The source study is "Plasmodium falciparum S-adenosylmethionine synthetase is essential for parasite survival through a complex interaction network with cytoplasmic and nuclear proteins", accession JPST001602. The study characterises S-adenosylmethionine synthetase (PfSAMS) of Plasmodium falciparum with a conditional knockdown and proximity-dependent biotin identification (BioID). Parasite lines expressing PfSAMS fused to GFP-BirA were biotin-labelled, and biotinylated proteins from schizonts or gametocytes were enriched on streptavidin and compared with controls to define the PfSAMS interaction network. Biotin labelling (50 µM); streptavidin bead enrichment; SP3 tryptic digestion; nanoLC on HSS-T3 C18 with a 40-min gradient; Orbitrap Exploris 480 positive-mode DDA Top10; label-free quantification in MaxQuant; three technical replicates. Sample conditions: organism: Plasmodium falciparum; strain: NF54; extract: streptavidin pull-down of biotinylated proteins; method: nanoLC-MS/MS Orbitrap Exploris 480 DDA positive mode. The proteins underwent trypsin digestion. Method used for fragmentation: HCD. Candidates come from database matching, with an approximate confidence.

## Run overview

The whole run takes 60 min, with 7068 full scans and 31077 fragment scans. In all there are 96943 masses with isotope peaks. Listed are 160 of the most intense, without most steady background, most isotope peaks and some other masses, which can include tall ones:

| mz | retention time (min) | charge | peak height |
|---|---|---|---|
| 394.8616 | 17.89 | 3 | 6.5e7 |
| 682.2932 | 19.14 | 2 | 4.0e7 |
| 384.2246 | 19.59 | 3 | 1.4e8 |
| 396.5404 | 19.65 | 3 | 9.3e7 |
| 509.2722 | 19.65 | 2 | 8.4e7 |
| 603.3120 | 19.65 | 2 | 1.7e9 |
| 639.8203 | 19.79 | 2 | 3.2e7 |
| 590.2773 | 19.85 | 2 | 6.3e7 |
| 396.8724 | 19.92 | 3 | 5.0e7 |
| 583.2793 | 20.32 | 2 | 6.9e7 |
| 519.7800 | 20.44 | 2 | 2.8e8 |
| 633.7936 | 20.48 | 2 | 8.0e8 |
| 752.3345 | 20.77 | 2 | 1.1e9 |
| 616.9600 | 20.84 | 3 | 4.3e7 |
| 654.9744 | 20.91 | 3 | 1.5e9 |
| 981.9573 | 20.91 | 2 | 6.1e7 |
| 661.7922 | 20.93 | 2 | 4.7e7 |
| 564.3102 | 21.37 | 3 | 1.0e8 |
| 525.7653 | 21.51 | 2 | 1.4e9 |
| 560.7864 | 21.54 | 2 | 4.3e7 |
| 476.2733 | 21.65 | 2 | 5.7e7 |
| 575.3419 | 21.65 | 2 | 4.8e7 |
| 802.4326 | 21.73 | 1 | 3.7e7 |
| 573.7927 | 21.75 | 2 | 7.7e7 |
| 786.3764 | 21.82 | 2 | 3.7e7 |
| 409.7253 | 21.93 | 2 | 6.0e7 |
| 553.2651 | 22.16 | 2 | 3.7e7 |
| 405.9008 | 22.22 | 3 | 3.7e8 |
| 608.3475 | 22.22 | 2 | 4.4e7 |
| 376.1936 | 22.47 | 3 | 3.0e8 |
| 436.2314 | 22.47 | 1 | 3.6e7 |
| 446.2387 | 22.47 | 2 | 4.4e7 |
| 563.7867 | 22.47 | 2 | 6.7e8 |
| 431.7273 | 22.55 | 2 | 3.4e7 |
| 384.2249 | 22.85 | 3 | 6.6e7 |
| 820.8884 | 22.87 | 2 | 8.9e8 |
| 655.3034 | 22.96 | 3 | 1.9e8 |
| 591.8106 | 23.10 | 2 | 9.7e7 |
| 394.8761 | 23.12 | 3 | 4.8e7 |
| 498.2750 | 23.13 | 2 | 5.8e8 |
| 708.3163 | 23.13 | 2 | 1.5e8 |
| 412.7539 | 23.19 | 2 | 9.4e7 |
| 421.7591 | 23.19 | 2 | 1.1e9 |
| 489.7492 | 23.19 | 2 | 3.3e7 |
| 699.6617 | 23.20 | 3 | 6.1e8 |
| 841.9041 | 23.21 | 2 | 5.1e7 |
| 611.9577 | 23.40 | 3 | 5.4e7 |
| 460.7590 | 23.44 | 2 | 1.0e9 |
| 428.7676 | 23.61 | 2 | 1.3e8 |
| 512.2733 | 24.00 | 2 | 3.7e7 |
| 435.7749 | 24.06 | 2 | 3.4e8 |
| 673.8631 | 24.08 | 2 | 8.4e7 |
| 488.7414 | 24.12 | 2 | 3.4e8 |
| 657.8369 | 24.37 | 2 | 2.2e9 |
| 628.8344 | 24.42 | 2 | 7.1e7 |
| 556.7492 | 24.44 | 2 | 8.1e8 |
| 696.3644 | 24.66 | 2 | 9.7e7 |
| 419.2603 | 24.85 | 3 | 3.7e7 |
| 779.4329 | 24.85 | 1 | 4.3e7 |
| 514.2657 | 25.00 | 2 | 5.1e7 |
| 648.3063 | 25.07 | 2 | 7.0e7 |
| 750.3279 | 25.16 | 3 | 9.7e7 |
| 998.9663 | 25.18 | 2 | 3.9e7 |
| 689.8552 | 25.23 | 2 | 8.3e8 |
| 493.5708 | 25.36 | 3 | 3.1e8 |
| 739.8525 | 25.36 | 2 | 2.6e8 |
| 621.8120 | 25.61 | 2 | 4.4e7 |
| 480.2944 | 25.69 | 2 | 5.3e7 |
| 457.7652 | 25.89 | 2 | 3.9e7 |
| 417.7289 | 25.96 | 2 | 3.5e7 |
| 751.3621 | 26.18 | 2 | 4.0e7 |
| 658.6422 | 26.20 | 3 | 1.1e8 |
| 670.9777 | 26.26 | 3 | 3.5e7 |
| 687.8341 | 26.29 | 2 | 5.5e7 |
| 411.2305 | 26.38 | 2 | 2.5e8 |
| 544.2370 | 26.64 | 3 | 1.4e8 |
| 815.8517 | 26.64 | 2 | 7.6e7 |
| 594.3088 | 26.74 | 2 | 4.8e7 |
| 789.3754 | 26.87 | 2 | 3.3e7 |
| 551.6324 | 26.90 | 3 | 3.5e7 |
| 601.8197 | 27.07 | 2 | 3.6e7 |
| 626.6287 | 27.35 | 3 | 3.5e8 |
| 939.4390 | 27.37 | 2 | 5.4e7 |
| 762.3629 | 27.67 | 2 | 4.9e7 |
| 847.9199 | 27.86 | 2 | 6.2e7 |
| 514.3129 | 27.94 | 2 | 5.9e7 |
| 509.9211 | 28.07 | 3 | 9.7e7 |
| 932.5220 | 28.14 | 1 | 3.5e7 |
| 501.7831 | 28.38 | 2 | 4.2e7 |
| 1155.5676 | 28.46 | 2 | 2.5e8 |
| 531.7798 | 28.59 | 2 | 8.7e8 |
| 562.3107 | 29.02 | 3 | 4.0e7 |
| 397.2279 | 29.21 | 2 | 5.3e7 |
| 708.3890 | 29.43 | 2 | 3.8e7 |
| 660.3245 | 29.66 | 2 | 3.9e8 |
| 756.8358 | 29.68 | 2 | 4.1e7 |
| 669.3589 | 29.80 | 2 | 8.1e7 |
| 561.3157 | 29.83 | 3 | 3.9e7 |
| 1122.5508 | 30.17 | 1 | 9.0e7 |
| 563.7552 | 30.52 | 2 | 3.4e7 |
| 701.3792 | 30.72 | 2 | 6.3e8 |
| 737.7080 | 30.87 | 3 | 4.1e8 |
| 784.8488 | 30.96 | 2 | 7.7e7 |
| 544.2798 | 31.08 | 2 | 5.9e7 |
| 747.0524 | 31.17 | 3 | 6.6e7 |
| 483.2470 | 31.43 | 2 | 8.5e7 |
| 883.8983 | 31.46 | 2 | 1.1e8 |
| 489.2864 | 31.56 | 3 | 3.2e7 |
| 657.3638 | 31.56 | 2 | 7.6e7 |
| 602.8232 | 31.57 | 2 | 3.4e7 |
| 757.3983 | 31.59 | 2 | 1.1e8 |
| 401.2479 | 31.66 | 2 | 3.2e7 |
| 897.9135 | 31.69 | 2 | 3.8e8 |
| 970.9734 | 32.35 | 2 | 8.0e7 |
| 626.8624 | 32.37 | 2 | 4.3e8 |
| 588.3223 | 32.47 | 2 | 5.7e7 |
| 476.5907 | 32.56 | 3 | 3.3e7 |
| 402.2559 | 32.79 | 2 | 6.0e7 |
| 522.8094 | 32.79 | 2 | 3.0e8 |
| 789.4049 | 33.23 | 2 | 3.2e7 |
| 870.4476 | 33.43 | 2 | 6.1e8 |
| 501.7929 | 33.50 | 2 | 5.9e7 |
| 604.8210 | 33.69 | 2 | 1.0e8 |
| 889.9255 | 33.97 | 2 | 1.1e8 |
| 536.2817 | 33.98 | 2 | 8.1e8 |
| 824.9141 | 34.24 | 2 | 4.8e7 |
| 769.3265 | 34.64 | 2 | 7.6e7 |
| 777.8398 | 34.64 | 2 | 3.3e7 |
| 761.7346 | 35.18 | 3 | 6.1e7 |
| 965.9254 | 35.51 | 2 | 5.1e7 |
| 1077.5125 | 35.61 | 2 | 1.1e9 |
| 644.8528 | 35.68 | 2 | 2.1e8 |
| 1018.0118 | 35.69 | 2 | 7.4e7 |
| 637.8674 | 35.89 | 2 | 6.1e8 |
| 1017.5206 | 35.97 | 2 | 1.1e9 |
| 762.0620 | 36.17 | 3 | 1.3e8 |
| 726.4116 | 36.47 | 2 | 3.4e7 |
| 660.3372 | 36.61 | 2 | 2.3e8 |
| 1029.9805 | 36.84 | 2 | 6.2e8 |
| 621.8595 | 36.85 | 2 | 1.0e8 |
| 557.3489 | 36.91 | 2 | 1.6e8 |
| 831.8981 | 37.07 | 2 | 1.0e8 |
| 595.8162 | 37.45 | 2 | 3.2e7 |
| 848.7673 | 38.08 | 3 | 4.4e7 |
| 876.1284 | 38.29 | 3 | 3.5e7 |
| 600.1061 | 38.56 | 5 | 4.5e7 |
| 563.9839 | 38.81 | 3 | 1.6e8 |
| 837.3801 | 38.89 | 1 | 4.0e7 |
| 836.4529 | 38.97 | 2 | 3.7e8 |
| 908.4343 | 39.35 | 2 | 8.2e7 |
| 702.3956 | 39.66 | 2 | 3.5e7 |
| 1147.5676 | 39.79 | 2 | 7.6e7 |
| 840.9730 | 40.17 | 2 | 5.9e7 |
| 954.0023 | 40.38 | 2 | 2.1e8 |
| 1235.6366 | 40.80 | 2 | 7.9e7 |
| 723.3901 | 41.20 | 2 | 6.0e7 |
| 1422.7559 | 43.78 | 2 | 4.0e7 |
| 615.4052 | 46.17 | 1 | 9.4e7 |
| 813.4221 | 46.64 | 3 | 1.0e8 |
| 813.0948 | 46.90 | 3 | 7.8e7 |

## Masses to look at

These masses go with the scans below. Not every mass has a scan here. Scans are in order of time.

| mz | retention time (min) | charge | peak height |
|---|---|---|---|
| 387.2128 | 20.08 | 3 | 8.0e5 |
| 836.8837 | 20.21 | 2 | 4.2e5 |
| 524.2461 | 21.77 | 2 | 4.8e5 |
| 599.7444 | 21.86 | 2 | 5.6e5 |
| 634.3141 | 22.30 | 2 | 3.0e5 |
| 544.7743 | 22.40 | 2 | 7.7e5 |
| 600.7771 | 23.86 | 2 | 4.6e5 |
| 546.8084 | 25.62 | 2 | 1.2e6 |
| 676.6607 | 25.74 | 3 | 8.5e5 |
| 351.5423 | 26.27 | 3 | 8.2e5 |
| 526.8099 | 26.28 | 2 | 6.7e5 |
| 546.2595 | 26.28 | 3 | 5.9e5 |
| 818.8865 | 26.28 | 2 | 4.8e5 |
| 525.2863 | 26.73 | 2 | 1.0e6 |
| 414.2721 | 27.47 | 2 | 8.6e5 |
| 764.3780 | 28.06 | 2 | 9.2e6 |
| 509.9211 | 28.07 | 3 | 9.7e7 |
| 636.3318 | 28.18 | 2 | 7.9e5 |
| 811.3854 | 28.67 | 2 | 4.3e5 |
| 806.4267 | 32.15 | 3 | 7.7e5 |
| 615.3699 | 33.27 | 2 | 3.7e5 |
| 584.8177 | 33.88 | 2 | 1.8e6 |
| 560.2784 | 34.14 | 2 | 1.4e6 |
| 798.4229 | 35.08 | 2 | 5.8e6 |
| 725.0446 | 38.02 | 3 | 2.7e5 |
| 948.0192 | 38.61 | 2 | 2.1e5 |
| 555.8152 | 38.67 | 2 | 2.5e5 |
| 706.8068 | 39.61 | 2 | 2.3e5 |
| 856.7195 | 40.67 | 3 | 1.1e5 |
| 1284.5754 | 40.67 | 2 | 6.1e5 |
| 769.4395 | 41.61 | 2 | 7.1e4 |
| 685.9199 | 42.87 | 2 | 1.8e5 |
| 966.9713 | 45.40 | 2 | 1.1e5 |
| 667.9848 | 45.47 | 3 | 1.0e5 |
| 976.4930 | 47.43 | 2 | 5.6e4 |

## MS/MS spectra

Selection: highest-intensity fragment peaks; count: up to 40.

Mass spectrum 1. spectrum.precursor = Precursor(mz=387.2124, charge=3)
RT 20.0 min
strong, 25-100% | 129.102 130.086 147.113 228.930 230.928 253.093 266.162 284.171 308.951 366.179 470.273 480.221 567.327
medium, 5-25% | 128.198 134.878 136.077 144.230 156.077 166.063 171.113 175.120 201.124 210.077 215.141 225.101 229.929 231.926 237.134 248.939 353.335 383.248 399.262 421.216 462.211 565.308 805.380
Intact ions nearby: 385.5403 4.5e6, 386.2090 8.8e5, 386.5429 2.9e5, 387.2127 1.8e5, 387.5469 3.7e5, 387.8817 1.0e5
Sequence: DHINIPSVHK
Match confidence: 0.99
Fragment assignments: 147.113 y1 +K, 284.171 y2 +H, 470.273 y4 +SV, 567.327 y5 +P, 253.093 b2 +DH, 366.179 b3 +I, 480.221 b4 +N, 129.102 y1-H2O, 130.086 y1-NH3, 266.162 y2-H2O, 462.211 b4-H2O, 225.101 a2, 237.134 internal VH

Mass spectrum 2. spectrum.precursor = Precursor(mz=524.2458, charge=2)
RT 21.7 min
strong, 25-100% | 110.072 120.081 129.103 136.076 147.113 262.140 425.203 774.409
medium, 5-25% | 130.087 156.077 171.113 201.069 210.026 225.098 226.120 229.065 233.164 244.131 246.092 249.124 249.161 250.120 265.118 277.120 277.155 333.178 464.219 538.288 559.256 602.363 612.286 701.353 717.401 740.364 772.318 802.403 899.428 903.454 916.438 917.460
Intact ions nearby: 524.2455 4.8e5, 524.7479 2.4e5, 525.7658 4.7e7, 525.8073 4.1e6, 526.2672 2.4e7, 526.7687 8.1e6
Sequence: MNTYLYDK
Match confidence: 0.99
Fragment assignments: 147.113 y1 +K, 262.140 y2 +D, 425.203 y3 +Y, 538.288 y4 +L, 701.353 y5 +Y, 802.403 y6 +T, 916.438 y7 +N, 246.092 b2 +MN, 129.103 y1-H2O, 130.087 y1-NH3, 244.131 y2-H2O, 899.428 y7-NH3, 229.065 b2-NH3, 249.161 internal YL-CO, 265.118 internal TY, 277.155 internal YL, 136.076 Y immonium

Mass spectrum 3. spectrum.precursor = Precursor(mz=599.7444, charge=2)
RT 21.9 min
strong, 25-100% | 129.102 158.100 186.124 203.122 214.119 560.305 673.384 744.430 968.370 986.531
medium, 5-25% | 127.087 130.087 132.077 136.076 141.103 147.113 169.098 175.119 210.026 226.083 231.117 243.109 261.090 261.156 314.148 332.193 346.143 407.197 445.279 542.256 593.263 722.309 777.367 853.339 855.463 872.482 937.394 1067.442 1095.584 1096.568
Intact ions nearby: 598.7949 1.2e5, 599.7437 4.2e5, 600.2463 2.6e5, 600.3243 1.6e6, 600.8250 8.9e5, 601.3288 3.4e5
Sequence: MVDMEGEMEK
Match confidence: 0.99
Fragment assignments: 147.113 y1 +K, 407.197 y3 +ME, 593.263 y5 +GE, 722.309 y6 +E, 853.339 y7 +M, 968.370 y8 +D, 1067.442 y9 +V, 231.117 b2 +MV, 346.143 b3 +D, 129.102 y1-H2O, 130.087 y1-NH3, 203.122 a2
Likely also present: NVNQAIDIANK [z=2] - 214.119 b2, 261.156 y2, 332.193 y3, 445.279 y4, 560.305 y5, 744.430 y7, 872.482 y8, 986.531 y9

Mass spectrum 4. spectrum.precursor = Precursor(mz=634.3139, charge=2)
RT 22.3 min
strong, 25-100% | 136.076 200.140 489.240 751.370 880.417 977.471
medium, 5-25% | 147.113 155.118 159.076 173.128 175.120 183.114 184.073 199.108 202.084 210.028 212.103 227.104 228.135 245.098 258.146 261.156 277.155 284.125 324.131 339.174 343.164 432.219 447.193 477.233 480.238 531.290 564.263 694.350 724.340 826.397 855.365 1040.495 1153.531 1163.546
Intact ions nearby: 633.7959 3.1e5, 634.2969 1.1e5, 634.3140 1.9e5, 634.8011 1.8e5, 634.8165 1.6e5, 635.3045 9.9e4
Sequence: NIDVYVSSENK
Match confidence: 0.99
Fragment assignments: 147.113 y1 +K, 261.156 y2 +N, 477.233 y4 +SE, 564.263 y5 +S, 826.397 y7 +YV, 1040.495 y9 +DV, 228.135 b2 +NI, 343.164 b3 +D, 200.140 a2, 136.076 Y immonium

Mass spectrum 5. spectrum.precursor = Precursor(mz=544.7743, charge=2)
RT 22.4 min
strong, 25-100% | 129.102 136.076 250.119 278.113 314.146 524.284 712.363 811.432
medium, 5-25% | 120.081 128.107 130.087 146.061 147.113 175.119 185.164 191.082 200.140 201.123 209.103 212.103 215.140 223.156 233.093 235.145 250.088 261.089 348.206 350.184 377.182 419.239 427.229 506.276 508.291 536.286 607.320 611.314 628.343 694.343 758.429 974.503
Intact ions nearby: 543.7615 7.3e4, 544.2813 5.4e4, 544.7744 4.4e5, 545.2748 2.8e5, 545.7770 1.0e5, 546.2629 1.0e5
Sequence: NYVTSPLHAS
Match confidence: 0.99
Fragment assignments: 314.146 y3 +HAS, 427.229 y4 +L, 524.284 y5 +P, 611.314 y6 +S, 712.363 y7 +T, 811.432 y8 +V, 974.503 y9 +Y, 278.113 b2 +NY, 377.182 b3 +V, 506.276 y5-H2O, 261.089 b2-NH3, 250.119 a2, 201.123 internal VT, 209.103 internal HA, 348.206 internal PLH, 419.239 internal PLHA, 136.076 Y immonium

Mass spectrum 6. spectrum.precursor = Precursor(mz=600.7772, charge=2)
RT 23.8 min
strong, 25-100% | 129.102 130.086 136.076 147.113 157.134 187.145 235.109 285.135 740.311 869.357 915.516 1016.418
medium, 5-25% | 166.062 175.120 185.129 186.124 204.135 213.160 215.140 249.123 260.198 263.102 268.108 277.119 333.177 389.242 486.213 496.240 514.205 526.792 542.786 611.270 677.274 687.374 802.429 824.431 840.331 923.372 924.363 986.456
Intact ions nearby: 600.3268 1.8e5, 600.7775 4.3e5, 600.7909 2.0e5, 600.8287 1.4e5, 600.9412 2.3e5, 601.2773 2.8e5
Sequence: AIFEEDYADK
Match confidence: 0.99
Fragment assignments: 147.113 y1 +K, 333.177 y3 +AD, 496.240 y4 +Y, 611.270 y5 +D, 740.311 y6 +E, 869.357 y7 +E, 1016.418 y8 +F, 185.129 b2 +AI, 129.102 y1-H2O, 130.086 y1-NH3, 157.134 a2, 235.109 internal YA, 249.123 internal FE-CO, 277.119 internal FE, 136.076 Y immonium
Likely also present: DFNHYYTLK [z=2] - 260.198 y2, 263.102 b2, 514.205 b4, 677.274 b5, 687.374 y5, 824.431 y6, 840.331 b6

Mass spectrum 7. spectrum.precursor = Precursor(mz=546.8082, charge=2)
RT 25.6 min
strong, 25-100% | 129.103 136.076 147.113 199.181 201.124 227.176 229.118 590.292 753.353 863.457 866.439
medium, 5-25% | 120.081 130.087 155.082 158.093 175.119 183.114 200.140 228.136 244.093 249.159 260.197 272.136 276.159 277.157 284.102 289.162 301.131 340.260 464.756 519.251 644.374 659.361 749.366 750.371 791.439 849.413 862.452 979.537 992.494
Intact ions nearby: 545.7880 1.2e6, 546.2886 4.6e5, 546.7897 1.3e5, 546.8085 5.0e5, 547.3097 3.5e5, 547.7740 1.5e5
Sequence: ILLYATENR
Match confidence: 0.99
Fragment assignments: 175.119 y1 +R, 289.162 y2 +N, 519.251 y4 +TE, 590.292 y5 +A, 753.353 y6 +Y, 866.439 y7 +L, 227.176 b2 +IL, 340.260 b3 +L, 158.093 y1-NH3, 272.136 y2-NH3, 849.413 y7-NH3, 199.181 a2, 244.093 internal EN, 249.159 internal LY-CO, 277.157 internal LY, 136.076 Y immonium

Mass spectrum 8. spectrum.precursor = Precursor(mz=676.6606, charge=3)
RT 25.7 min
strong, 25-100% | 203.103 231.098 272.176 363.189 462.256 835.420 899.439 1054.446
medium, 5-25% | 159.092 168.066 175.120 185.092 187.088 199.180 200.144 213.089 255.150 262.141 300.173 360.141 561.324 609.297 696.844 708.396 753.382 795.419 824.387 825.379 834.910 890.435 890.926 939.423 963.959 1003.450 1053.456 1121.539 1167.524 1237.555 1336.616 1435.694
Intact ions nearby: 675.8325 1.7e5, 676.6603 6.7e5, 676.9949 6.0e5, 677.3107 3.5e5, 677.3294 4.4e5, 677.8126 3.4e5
Sequence: TEEYIRDPNDSFVVTDK
Match confidence: 0.99
Fragment assignments: 262.141 y2 +DK, 363.189 y3 +T, 462.256 y4 +V, 561.324 y5 +V, 708.396 y6 +F, 795.419 y7 +S, 1121.539 y10 +PND, 696.844 y12++ +RD, 753.382 y13++ +I, 834.910 y14++ +Y, 899.439 y15++ +E, 963.959 y16++ +E, 231.098 b2 +TE, 360.141 b3 +E, 890.435 y15-H2O++, 890.926 y15-NH3++, 213.089 b2-H2O, 824.387 b14-H2O++, 203.103 a2

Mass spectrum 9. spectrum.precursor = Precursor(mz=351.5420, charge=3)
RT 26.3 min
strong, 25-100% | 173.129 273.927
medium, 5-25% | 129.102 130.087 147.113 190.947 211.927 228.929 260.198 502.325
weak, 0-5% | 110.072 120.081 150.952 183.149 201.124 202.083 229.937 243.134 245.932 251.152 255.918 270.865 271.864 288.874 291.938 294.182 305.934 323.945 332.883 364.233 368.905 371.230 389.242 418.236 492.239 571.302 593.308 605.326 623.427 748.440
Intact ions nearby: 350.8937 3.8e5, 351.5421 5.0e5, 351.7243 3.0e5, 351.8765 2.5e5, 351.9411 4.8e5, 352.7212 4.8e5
Sequence: SINDLHLIK
Match confidence: 0.95
Fragment assignments: 147.113 y1 +K, 260.198 y2 +I, 623.427 y5 +LHL, 201.124 b2 +SI, 129.102 y1-H2O, 130.087 y1-NH3, 418.236 y7-NH3++, 173.129 a2, 364.233 internal LHL, 110.072 H immonium

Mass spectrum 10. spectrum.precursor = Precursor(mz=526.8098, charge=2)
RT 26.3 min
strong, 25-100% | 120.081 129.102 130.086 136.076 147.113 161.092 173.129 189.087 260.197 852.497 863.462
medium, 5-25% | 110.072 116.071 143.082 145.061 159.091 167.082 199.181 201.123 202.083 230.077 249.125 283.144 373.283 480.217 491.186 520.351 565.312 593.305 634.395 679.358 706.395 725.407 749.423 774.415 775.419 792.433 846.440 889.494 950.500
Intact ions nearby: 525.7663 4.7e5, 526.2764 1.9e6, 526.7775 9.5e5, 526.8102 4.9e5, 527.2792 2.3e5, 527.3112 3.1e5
The same neutral mass as scan 9, at another charge and at about the same time. Shared peaks include that scan's b2, y1 and y2.
Sequence: SINDLHLIK
Match confidence: 0.95
Fragment assignments: 147.113 y1 +K, 260.197 y2 +I, 373.283 y3 +L, 852.497 y7, 201.123 b2 +SI, 129.102 y1-H2O, 130.086 y1-NH3, 775.419 b7-H2O, 173.129 a2, 480.217 internal NDLH, 110.072 H immonium
Likely also present: TSNDNFLLK [z=2] - 189.087 b2, 520.351 y4, 634.395 y5, 749.423 y6, 863.462 y7, 950.500 y8

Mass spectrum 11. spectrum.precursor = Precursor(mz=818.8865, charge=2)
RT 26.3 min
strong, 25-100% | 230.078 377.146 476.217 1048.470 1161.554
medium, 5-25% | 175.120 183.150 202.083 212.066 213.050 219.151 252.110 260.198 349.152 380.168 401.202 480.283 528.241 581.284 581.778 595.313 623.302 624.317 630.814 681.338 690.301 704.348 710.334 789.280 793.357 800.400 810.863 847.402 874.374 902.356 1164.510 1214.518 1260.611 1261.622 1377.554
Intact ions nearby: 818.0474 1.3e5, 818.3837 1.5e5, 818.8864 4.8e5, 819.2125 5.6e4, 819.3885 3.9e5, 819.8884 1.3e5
Sequence: DNFVLSNHDDGYIK
Match confidence: 0.99
Fragment assignments: 260.198 y2 +IK, 480.283 y4 +GY, 595.313 y5 +D, 710.334 y6 +D, 847.402 y7 +H, 1048.470 y9 +SN, 1161.554 y10 +L, 581.284 y10++, 1260.611 y11 +V, 630.814 y11++, 704.348 y12++ +F, 230.078 b2 +DN, 377.146 b3 +F, 476.217 b4 +V, 1214.518 b11, 1377.554 b12 +Y, 212.066 b2-H2O, 213.050 b2-NH3, 202.083 a2, 349.152 a3, 252.110 internal NH, 1261.622 y11 13C

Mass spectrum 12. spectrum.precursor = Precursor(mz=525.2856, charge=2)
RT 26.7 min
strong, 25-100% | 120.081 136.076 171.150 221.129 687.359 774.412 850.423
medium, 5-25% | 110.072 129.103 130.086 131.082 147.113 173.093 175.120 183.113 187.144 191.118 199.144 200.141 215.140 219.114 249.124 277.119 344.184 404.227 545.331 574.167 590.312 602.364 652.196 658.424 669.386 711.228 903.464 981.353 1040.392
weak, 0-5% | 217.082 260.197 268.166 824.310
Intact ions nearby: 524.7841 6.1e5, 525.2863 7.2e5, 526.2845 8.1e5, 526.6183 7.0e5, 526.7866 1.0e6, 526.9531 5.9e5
Sequence: NNYIEGIVK
Match confidence: 0.70
Fragment assignments: 147.113 y1 +K, 545.331 y5, 658.424 y6 +I, 903.464 b8, 129.103 y1-H2O, 130.086 y1-NH3, 136.076 Y immonium

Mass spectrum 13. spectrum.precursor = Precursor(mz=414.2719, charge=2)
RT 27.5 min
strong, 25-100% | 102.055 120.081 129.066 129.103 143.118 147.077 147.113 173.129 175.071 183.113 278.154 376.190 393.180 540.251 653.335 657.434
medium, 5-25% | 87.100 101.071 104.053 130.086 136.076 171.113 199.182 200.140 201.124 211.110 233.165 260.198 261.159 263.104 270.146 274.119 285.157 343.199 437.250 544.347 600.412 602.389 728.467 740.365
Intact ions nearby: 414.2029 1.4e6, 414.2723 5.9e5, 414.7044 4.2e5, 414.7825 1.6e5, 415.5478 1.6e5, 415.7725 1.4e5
Sequence: not identified

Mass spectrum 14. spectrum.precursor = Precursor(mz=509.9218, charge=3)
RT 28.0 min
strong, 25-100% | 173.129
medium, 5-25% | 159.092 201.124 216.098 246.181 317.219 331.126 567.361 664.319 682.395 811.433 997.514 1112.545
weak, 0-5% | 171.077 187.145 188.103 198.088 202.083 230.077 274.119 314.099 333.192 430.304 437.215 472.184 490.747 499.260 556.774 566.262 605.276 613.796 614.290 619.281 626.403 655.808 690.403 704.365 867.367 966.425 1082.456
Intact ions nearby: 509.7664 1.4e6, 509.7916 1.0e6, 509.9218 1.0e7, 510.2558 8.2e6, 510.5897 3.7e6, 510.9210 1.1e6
Sequence: SLTNDWEDHLAVK
Match confidence: 0.99
Fragment assignments: 246.181 y2 +VK, 317.219 y3 +A, 430.304 y4 +L, 567.361 y5 +H, 682.395 y6 +D, 811.433 y7 +E, 997.514 y8 +W, 499.260 y8++, 1112.545 y9 +D, 556.774 y9++, 613.796 y10++ +N, 664.319 y11++ +T, 201.124 b2 +SL, 490.747 y8-NH3++, 655.808 y11-NH3++, 173.129 a2, 188.103 internal TN-CO, 198.088 internal TN-H2O, 202.083 internal ND-CO, 216.098 internal TN, 230.077 internal ND, 331.126 internal TND, 437.215 internal DHLA, 159.092 W immonium

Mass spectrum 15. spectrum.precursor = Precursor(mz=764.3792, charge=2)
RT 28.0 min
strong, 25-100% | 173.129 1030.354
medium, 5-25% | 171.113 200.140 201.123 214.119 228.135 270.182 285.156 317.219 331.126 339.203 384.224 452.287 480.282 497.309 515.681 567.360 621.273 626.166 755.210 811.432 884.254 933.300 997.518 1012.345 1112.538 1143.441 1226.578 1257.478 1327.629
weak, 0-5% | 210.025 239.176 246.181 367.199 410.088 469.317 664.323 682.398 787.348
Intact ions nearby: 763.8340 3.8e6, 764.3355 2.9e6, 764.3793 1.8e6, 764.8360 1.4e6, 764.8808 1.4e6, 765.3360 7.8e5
Same neutral mass as scan 14, in a different charge state and at about the same time. The peaks in common include scan 14's y2, y3, y5, y6, y7, y8, y9 and y11++.
Sequence: SLTNDWEDHLAVK
Match confidence: 0.99
Fragment assignments: 246.181 y2 +VK, 317.219 y3 +A, 567.360 y5 +HL, 682.398 y6 +D, 811.432 y7 +E, 997.518 y8 +W, 1112.538 y9 +D, 1226.578 y10 +N, 1327.629 y11 +T, 664.323 y11++, 201.123 b2 +SL, 173.129 a2, 331.126 internal TND

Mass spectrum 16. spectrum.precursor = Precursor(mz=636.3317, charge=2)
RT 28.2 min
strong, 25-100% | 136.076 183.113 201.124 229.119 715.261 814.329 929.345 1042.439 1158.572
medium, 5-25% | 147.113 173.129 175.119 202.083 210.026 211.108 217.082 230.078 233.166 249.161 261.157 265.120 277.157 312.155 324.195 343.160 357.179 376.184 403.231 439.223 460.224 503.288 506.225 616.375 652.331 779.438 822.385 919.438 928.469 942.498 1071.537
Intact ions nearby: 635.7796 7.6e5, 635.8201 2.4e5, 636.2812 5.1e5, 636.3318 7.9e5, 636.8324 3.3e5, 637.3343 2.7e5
Sequence: ISEYYLNEIK
Match confidence: 0.99
Fragment assignments: 147.113 y1 +K, 503.288 y4 +NEI, 616.375 y5 +L, 779.438 y6 +Y, 942.498 y7 +Y, 1071.537 y8 +E, 1158.572 y9 +S, 201.124 b2 +IS, 183.113 b2-H2O, 312.155 b3-H2O, 173.129 a2, 217.082 internal SE, 249.161 internal YL-CO, 277.157 internal YL, 357.179 internal LNE, 136.076 Y immonium

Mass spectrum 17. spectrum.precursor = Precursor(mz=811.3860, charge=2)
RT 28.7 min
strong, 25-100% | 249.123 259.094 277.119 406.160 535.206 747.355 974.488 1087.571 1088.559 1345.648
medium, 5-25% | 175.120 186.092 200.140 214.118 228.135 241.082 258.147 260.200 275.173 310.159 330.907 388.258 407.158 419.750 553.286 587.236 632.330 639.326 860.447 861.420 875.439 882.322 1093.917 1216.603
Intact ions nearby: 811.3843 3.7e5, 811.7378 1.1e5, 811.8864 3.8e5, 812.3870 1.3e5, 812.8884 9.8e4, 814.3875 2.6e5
Sequence: FEEEINIDDEIQK
Match confidence: 0.99
Fragment assignments: 275.173 y2 +QK, 388.258 y3 +I, 632.330 y5 +DE, 747.355 y6 +D, 860.447 y7 +I, 974.488 y8 +N, 1087.571 y9 +I, 1216.603 y10 +E, 1345.648 y11 +E, 277.119 b2 +FE, 406.160 b3 +E, 535.206 b4 +E, 258.147 y2-NH3, 249.123 a2, 200.140 internal IN-CO, 228.135 internal IN, 241.082 internal EE-H2O, 259.094 internal EE

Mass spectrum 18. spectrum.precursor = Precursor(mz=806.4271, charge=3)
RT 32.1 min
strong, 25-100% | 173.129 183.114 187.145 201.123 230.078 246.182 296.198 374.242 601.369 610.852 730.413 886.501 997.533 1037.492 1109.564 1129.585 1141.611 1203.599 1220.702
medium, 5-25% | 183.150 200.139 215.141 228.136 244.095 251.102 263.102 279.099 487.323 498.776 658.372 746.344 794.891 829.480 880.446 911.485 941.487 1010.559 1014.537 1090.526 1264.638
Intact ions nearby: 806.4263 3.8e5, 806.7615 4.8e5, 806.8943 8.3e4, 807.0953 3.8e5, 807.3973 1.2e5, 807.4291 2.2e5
Sequence: VTLTDKPLGTDFDQGVENLQVK
Match confidence: 0.99
Fragment assignments: 246.182 y2 +VK, 374.242 y3 +Q, 487.323 y4 +L, 601.369 y5 +N, 730.413 y6 +E, 829.480 y7 +V, 886.501 y8 +G, 1129.585 y10 +DQ, 880.446 y16++, 201.123 b2 +VT, 658.372 b6, 1141.611 b11, 794.891 b15++, 997.533 y9-NH3, 498.776 y9-H2O++, 183.114 b2-H2O, 296.198 b3-H2O, 173.129 a2, 187.145 internal TL-CO, 200.139 internal NL-CO, 215.141 internal TL, 228.136 internal NL, 244.095 internal DQ, 263.102 internal DF

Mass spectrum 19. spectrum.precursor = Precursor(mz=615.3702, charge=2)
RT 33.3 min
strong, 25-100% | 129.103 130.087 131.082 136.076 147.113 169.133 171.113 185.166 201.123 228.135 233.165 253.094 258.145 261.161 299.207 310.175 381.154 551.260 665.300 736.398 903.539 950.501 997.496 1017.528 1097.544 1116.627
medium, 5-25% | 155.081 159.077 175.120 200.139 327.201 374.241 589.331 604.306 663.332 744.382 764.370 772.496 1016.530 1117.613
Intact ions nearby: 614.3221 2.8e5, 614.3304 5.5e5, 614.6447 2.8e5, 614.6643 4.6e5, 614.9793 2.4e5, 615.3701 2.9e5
Sequence: IGGVMATLIVQK
Match confidence: 0.99
Fragment assignments: 147.113 y1 +K, 374.241 y3 +VQ, 772.496 y7, 903.539 y8 +M, 171.113 b2 +IG, 228.135 b3 +G, 327.201 b4 +V, 129.103 y1-H2O, 130.087 y1-NH3, 258.145 y2-NH3, 200.139 a3, 299.207 a4

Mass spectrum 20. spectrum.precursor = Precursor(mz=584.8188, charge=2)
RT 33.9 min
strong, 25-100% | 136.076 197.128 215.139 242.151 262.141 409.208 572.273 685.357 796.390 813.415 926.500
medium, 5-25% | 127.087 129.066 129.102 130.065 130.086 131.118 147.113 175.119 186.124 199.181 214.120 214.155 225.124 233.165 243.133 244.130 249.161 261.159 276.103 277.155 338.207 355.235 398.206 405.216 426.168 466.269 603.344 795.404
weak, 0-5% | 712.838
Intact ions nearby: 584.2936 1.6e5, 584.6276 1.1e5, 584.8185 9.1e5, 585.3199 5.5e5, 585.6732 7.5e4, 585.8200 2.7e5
Sequence: EIIQLYFDK
Match confidence: 0.99
Fragment assignments: 147.113 y1 +K, 262.141 y2 +D, 409.208 y3 +F, 572.273 y4 +Y, 685.357 y5 +L, 813.415 y6 +Q, 926.500 y7 +I, 243.133 b2 +EI, 129.102 y1-H2O, 130.086 y1-NH3, 244.130 y2-H2O, 795.404 y6-H2O, 796.390 y6-NH3, 398.206 y6-H2O++, 225.124 b2-H2O, 338.207 b3-H2O, 466.269 b4-H2O, 215.139 a2, 214.155 internal IQ-CO, 242.151 internal IQ, 249.161 internal LY-CO, 277.155 internal LY, 355.235 internal IIQ, 405.216 internal QLY, 426.168 internal YFD, 136.076 Y immonium

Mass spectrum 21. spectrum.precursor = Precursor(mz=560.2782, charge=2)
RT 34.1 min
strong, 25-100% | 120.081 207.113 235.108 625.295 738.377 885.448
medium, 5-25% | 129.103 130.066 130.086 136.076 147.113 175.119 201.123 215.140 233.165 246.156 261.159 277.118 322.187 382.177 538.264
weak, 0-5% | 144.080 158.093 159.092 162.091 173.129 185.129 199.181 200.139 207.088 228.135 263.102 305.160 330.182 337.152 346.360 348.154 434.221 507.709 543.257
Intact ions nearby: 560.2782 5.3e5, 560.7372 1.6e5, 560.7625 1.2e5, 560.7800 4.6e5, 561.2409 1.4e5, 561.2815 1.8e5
Sequence: SFFLSSEFR
Match confidence: 0.99
Fragment assignments: 175.119 y1 +R, 322.187 y2 +F, 538.264 y4 +SE, 625.295 y5 +S, 738.377 y6 +L, 885.448 y7 +F, 235.108 b2 +SF, 382.177 b3 +F, 158.093 y1-NH3, 305.160 y2-NH3, 434.221 y7-H2O++, 207.113 a2, 173.129 internal LS-CO, 201.123 internal LS, 233.165 internal FL-CO, 261.159 internal FL, 277.118 internal EF, 120.081 F immonium

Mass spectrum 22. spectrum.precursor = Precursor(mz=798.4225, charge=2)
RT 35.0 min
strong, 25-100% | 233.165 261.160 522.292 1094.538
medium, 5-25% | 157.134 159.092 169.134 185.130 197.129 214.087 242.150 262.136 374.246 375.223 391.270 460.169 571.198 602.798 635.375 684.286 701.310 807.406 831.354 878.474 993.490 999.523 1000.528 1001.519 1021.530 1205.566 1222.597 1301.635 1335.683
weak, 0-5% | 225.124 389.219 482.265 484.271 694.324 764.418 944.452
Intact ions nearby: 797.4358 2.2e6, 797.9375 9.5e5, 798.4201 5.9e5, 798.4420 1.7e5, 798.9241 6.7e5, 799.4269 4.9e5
Sequence: IFLQTDNEIFIDK
Match confidence: 0.99
Fragment assignments: 375.223 y3 +IDK, 522.292 y4 +F, 635.375 y5 +I, 764.418 y6 +E, 993.490 y8 +DN, 1094.538 y9 +T, 1222.597 y10 +Q, 1335.683 y11 +L, 261.160 b2 +IF, 374.246 b3 +L, 1205.566 y10-NH3, 602.798 y10-H2O++, 233.165 a2, 242.150 internal LQ, 389.219 internal FLQ, 460.169 internal TDNE

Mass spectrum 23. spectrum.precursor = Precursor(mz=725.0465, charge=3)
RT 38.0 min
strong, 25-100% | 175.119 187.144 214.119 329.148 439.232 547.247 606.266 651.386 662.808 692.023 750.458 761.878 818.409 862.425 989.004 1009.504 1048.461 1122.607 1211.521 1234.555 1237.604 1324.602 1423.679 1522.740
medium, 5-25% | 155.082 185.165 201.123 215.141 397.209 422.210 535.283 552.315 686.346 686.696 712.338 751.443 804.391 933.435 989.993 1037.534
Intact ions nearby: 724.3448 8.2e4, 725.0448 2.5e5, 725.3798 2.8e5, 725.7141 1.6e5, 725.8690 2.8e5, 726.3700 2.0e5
Sequence: VPGGNILVVLYDEEKEQDR
Match confidence: 0.99
Fragment assignments: 175.119 y1 +R, 547.247 y4 +EQD, 804.391 y6 +EK, 933.435 y7 +E, 1048.461 y8 +D, 1211.521 y9 +Y, 606.266 y9++, 1324.602 y10 +L, 662.808 y10++, 1423.679 y11 +V, 712.338 y11++, 1522.740 y12 +V, 761.878 y12++, 818.409 y13++ +L, 989.004 y17++, 1037.534 y18++ +P, 692.023 y18+++, 651.386 b7, 750.458 b8 +V, 155.082 internal PG, 439.232 internal PGGNI, 552.315 internal PGGNIL

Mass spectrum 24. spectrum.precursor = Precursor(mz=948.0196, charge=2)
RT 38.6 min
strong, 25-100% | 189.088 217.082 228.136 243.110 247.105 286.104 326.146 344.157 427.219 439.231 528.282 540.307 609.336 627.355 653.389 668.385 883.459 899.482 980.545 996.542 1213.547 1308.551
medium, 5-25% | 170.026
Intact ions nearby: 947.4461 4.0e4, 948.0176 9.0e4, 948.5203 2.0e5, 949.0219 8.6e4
Sequence: NQTIAVQQLPSLEIINN
Match confidence: 0.90
Fragment assignments: 247.105 y2 +NN, 899.482 y8, 243.110 b2 +NQ, 344.157 b3 +T, 528.282 b5 +IA, 627.355 b6 +V, 883.459 b8 +QQ, 996.542 b9 +L, 326.146 b3-H2O, 439.231 b4-H2O, 609.336 b6-H2O, 228.136 internal VQ, 427.219 internal PSLE, 540.307 internal PSLEI, 653.389 internal PSLEII

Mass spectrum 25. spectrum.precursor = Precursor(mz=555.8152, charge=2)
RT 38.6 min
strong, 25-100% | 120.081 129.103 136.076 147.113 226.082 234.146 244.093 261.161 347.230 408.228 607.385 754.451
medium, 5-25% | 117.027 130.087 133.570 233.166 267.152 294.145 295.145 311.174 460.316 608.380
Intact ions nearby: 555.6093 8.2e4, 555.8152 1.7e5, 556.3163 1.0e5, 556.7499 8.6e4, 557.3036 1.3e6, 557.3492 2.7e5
Sequence: FLENFILSK
Match confidence: 0.99
Fragment assignments: 147.113 y1 +K, 234.146 y2 +S, 347.230 y3 +L, 460.316 y4 +I, 607.385 y5 +F, 261.161 b2 +FL, 129.103 y1-H2O, 130.087 y1-NH3, 233.166 a2, 226.082 internal EN-H2O, 244.093 internal EN, 120.081 F immonium

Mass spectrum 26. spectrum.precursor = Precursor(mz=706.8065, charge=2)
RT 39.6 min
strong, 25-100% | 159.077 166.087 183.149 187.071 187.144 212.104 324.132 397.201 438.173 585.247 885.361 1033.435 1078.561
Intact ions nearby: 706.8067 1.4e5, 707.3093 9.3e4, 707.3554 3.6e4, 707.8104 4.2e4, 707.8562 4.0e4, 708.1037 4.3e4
Sequence: DAHNFWNFNTF
Match confidence: 0.99
Fragment assignments: 166.087 y1 +F, 187.071 b2 +DA, 324.132 b3 +H, 438.173 b4 +N, 585.247 b5 +F, 885.361 b7 +WN, 159.077 a2

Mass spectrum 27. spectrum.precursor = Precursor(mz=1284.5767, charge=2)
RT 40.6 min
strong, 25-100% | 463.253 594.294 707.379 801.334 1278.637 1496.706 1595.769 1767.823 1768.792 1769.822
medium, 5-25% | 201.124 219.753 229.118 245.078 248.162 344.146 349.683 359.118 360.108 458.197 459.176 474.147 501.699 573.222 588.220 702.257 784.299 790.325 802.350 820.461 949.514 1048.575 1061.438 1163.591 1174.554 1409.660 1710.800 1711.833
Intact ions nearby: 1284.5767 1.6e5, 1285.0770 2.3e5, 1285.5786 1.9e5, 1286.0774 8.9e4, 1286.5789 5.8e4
Sequence: DLDDENVGDVSMDDVELIMSQTK
Match confidence: 0.99
Fragment assignments: 248.162 y2 +TK, 463.253 y4 +SQ, 594.294 y5 +M, 707.379 y6 +I, 820.461 y7 +L, 949.514 y8 +E, 1048.575 y9 +V, 1163.591 y10 +D, 1278.637 y11 +D, 1409.660 y12 +M, 1496.706 y13 +S, 1595.769 y14 +V, 1710.800 y15 +D, 1767.823 y16 +G, 229.118 b2 +DL, 344.146 b3 +D, 459.176 b4 +D, 588.220 b5 +E, 702.257 b6 +N, 801.334 b7 +V, 784.299 b7-NH3, 201.124 a2, 245.078 internal DE, 360.108 internal DDE, 474.147 internal DDEN

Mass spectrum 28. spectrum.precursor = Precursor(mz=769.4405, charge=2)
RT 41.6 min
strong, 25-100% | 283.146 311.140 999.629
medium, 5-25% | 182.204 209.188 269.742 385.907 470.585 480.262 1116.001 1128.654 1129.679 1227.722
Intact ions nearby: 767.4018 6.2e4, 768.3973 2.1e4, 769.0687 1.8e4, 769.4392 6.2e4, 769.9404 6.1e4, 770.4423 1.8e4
Sequence: YFVEPSLITIVTR
Match confidence: 0.85
Fragment assignments: 999.629 y9, 1128.654 y10 +E, 1227.722 y11 +V, 311.140 b2 +YF, 283.146 a2

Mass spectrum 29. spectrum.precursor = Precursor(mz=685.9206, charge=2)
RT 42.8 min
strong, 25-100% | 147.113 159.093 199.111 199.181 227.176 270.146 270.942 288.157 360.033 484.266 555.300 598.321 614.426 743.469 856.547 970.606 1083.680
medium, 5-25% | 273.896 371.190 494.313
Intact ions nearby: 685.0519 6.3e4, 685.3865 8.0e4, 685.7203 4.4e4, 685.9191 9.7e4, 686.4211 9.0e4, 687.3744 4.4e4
Sequence: SSILNIEQIILK
Match confidence: 0.99
Fragment assignments: 147.113 y1 +K, 614.426 y5, 743.469 y6 +E, 856.547 y7 +I, 970.606 y8 +N, 1083.680 y9 +L, 288.157 b3 +SSI, 270.146 b3-H2O, 199.181 internal IL-CO, 227.176 internal IL

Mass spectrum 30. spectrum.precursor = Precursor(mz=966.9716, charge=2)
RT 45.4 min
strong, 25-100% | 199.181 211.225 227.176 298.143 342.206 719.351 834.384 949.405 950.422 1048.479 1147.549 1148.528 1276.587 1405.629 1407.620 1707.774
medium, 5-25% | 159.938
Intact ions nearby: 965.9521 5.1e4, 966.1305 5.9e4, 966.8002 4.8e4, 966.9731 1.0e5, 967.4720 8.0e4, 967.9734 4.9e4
Sequence: LIDSVEEVVDDFYSFR
Match confidence: 0.99
Fragment assignments: 719.351 y5, 834.384 y6 +D, 949.405 y7 +D, 1048.479 y8 +V, 1147.549 y9 +V, 1276.587 y10 +E, 1405.629 y11 +E, 227.176 b2 +LI, 342.206 b3 +D, 199.181 a2

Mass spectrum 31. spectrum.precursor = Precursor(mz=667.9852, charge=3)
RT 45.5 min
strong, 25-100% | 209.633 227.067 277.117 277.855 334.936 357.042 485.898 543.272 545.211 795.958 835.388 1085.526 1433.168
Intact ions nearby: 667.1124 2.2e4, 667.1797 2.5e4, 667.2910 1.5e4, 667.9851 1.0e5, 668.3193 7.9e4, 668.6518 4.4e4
Sequence: EDTEETLVHLMEEALDK
Match confidence: 0.60
Fragment assignments: 835.388 y7, 1085.526 y9 +HL, 543.272 y9++, 227.067 b2-H2O

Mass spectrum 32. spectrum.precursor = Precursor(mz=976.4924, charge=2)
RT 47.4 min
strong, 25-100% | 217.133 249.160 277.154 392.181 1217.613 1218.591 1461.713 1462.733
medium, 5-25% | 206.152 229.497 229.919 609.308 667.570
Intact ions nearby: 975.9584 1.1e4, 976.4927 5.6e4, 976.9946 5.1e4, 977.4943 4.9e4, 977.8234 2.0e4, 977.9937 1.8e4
Sequence: YLDVPFPNLC[Carbamidomethyl]DIMNLK
Match confidence: 0.90
Fragment assignments: 1217.613 y10, 609.308 y10++, 1461.713 y12 +PF, 277.154 b2 +YL, 392.181 b3 +D, 249.160 a2

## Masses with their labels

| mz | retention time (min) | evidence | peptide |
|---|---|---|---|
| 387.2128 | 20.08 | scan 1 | DHINIPSVHK |
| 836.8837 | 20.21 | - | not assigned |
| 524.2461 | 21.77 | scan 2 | MNTYLYDK |
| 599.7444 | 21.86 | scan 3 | MVDMEGEMEK |
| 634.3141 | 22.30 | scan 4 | NIDVYVSSENK |
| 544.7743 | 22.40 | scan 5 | NYVTSPLHAS |
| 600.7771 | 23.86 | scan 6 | AIFEEDYADK |
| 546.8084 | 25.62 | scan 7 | ILLYATENR |
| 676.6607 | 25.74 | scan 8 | TEEYIRDPNDSFVVTDK |
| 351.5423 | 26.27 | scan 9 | SINDLHLIK |
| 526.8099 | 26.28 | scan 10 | SINDLHLIK |
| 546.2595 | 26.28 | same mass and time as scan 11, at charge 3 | DNFVLSNHDDGYIK |
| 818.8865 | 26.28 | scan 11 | DNFVLSNHDDGYIK |
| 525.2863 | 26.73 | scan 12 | NNYIEGIVK (uncertain) |
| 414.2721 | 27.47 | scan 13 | not assigned |
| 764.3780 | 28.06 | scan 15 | SLTNDWEDHLAVK |
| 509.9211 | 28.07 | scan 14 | SLTNDWEDHLAVK |
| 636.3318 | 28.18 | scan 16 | ISEYYLNEIK |
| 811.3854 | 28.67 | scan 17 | FEEEINIDDEIQK |
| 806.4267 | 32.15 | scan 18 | VTLTDKPLGTDFDQGVENLQVK |
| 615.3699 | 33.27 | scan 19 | IGGVMATLIVQK |
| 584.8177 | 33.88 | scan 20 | EIIQLYFDK |
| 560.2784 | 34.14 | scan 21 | SFFLSSEFR |
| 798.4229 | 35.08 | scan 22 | IFLQTDNEIFIDK |
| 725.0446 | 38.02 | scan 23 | VPGGNILVVLYDEEKEQDR |
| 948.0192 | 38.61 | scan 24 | NQTIAVQQLPSLEIINN |
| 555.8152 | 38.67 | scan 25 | FLENFILSK |
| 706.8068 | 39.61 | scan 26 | DAHNFWNFNTF |
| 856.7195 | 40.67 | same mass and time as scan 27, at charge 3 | DLDDENVGDVSMDDVELIMSQTK |
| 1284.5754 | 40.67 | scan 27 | DLDDENVGDVSMDDVELIMSQTK |
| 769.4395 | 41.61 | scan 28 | YFVEPSLITIVTR |
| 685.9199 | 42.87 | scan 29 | SSILNIEQIILK |
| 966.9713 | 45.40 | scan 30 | LIDSVEEVVDDFYSFR |
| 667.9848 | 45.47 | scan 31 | EDTEETLVHLMEEALDK (uncertain) |
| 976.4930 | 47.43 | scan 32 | YLDVPFPNLC[Carbamidomethyl]DIMNLK |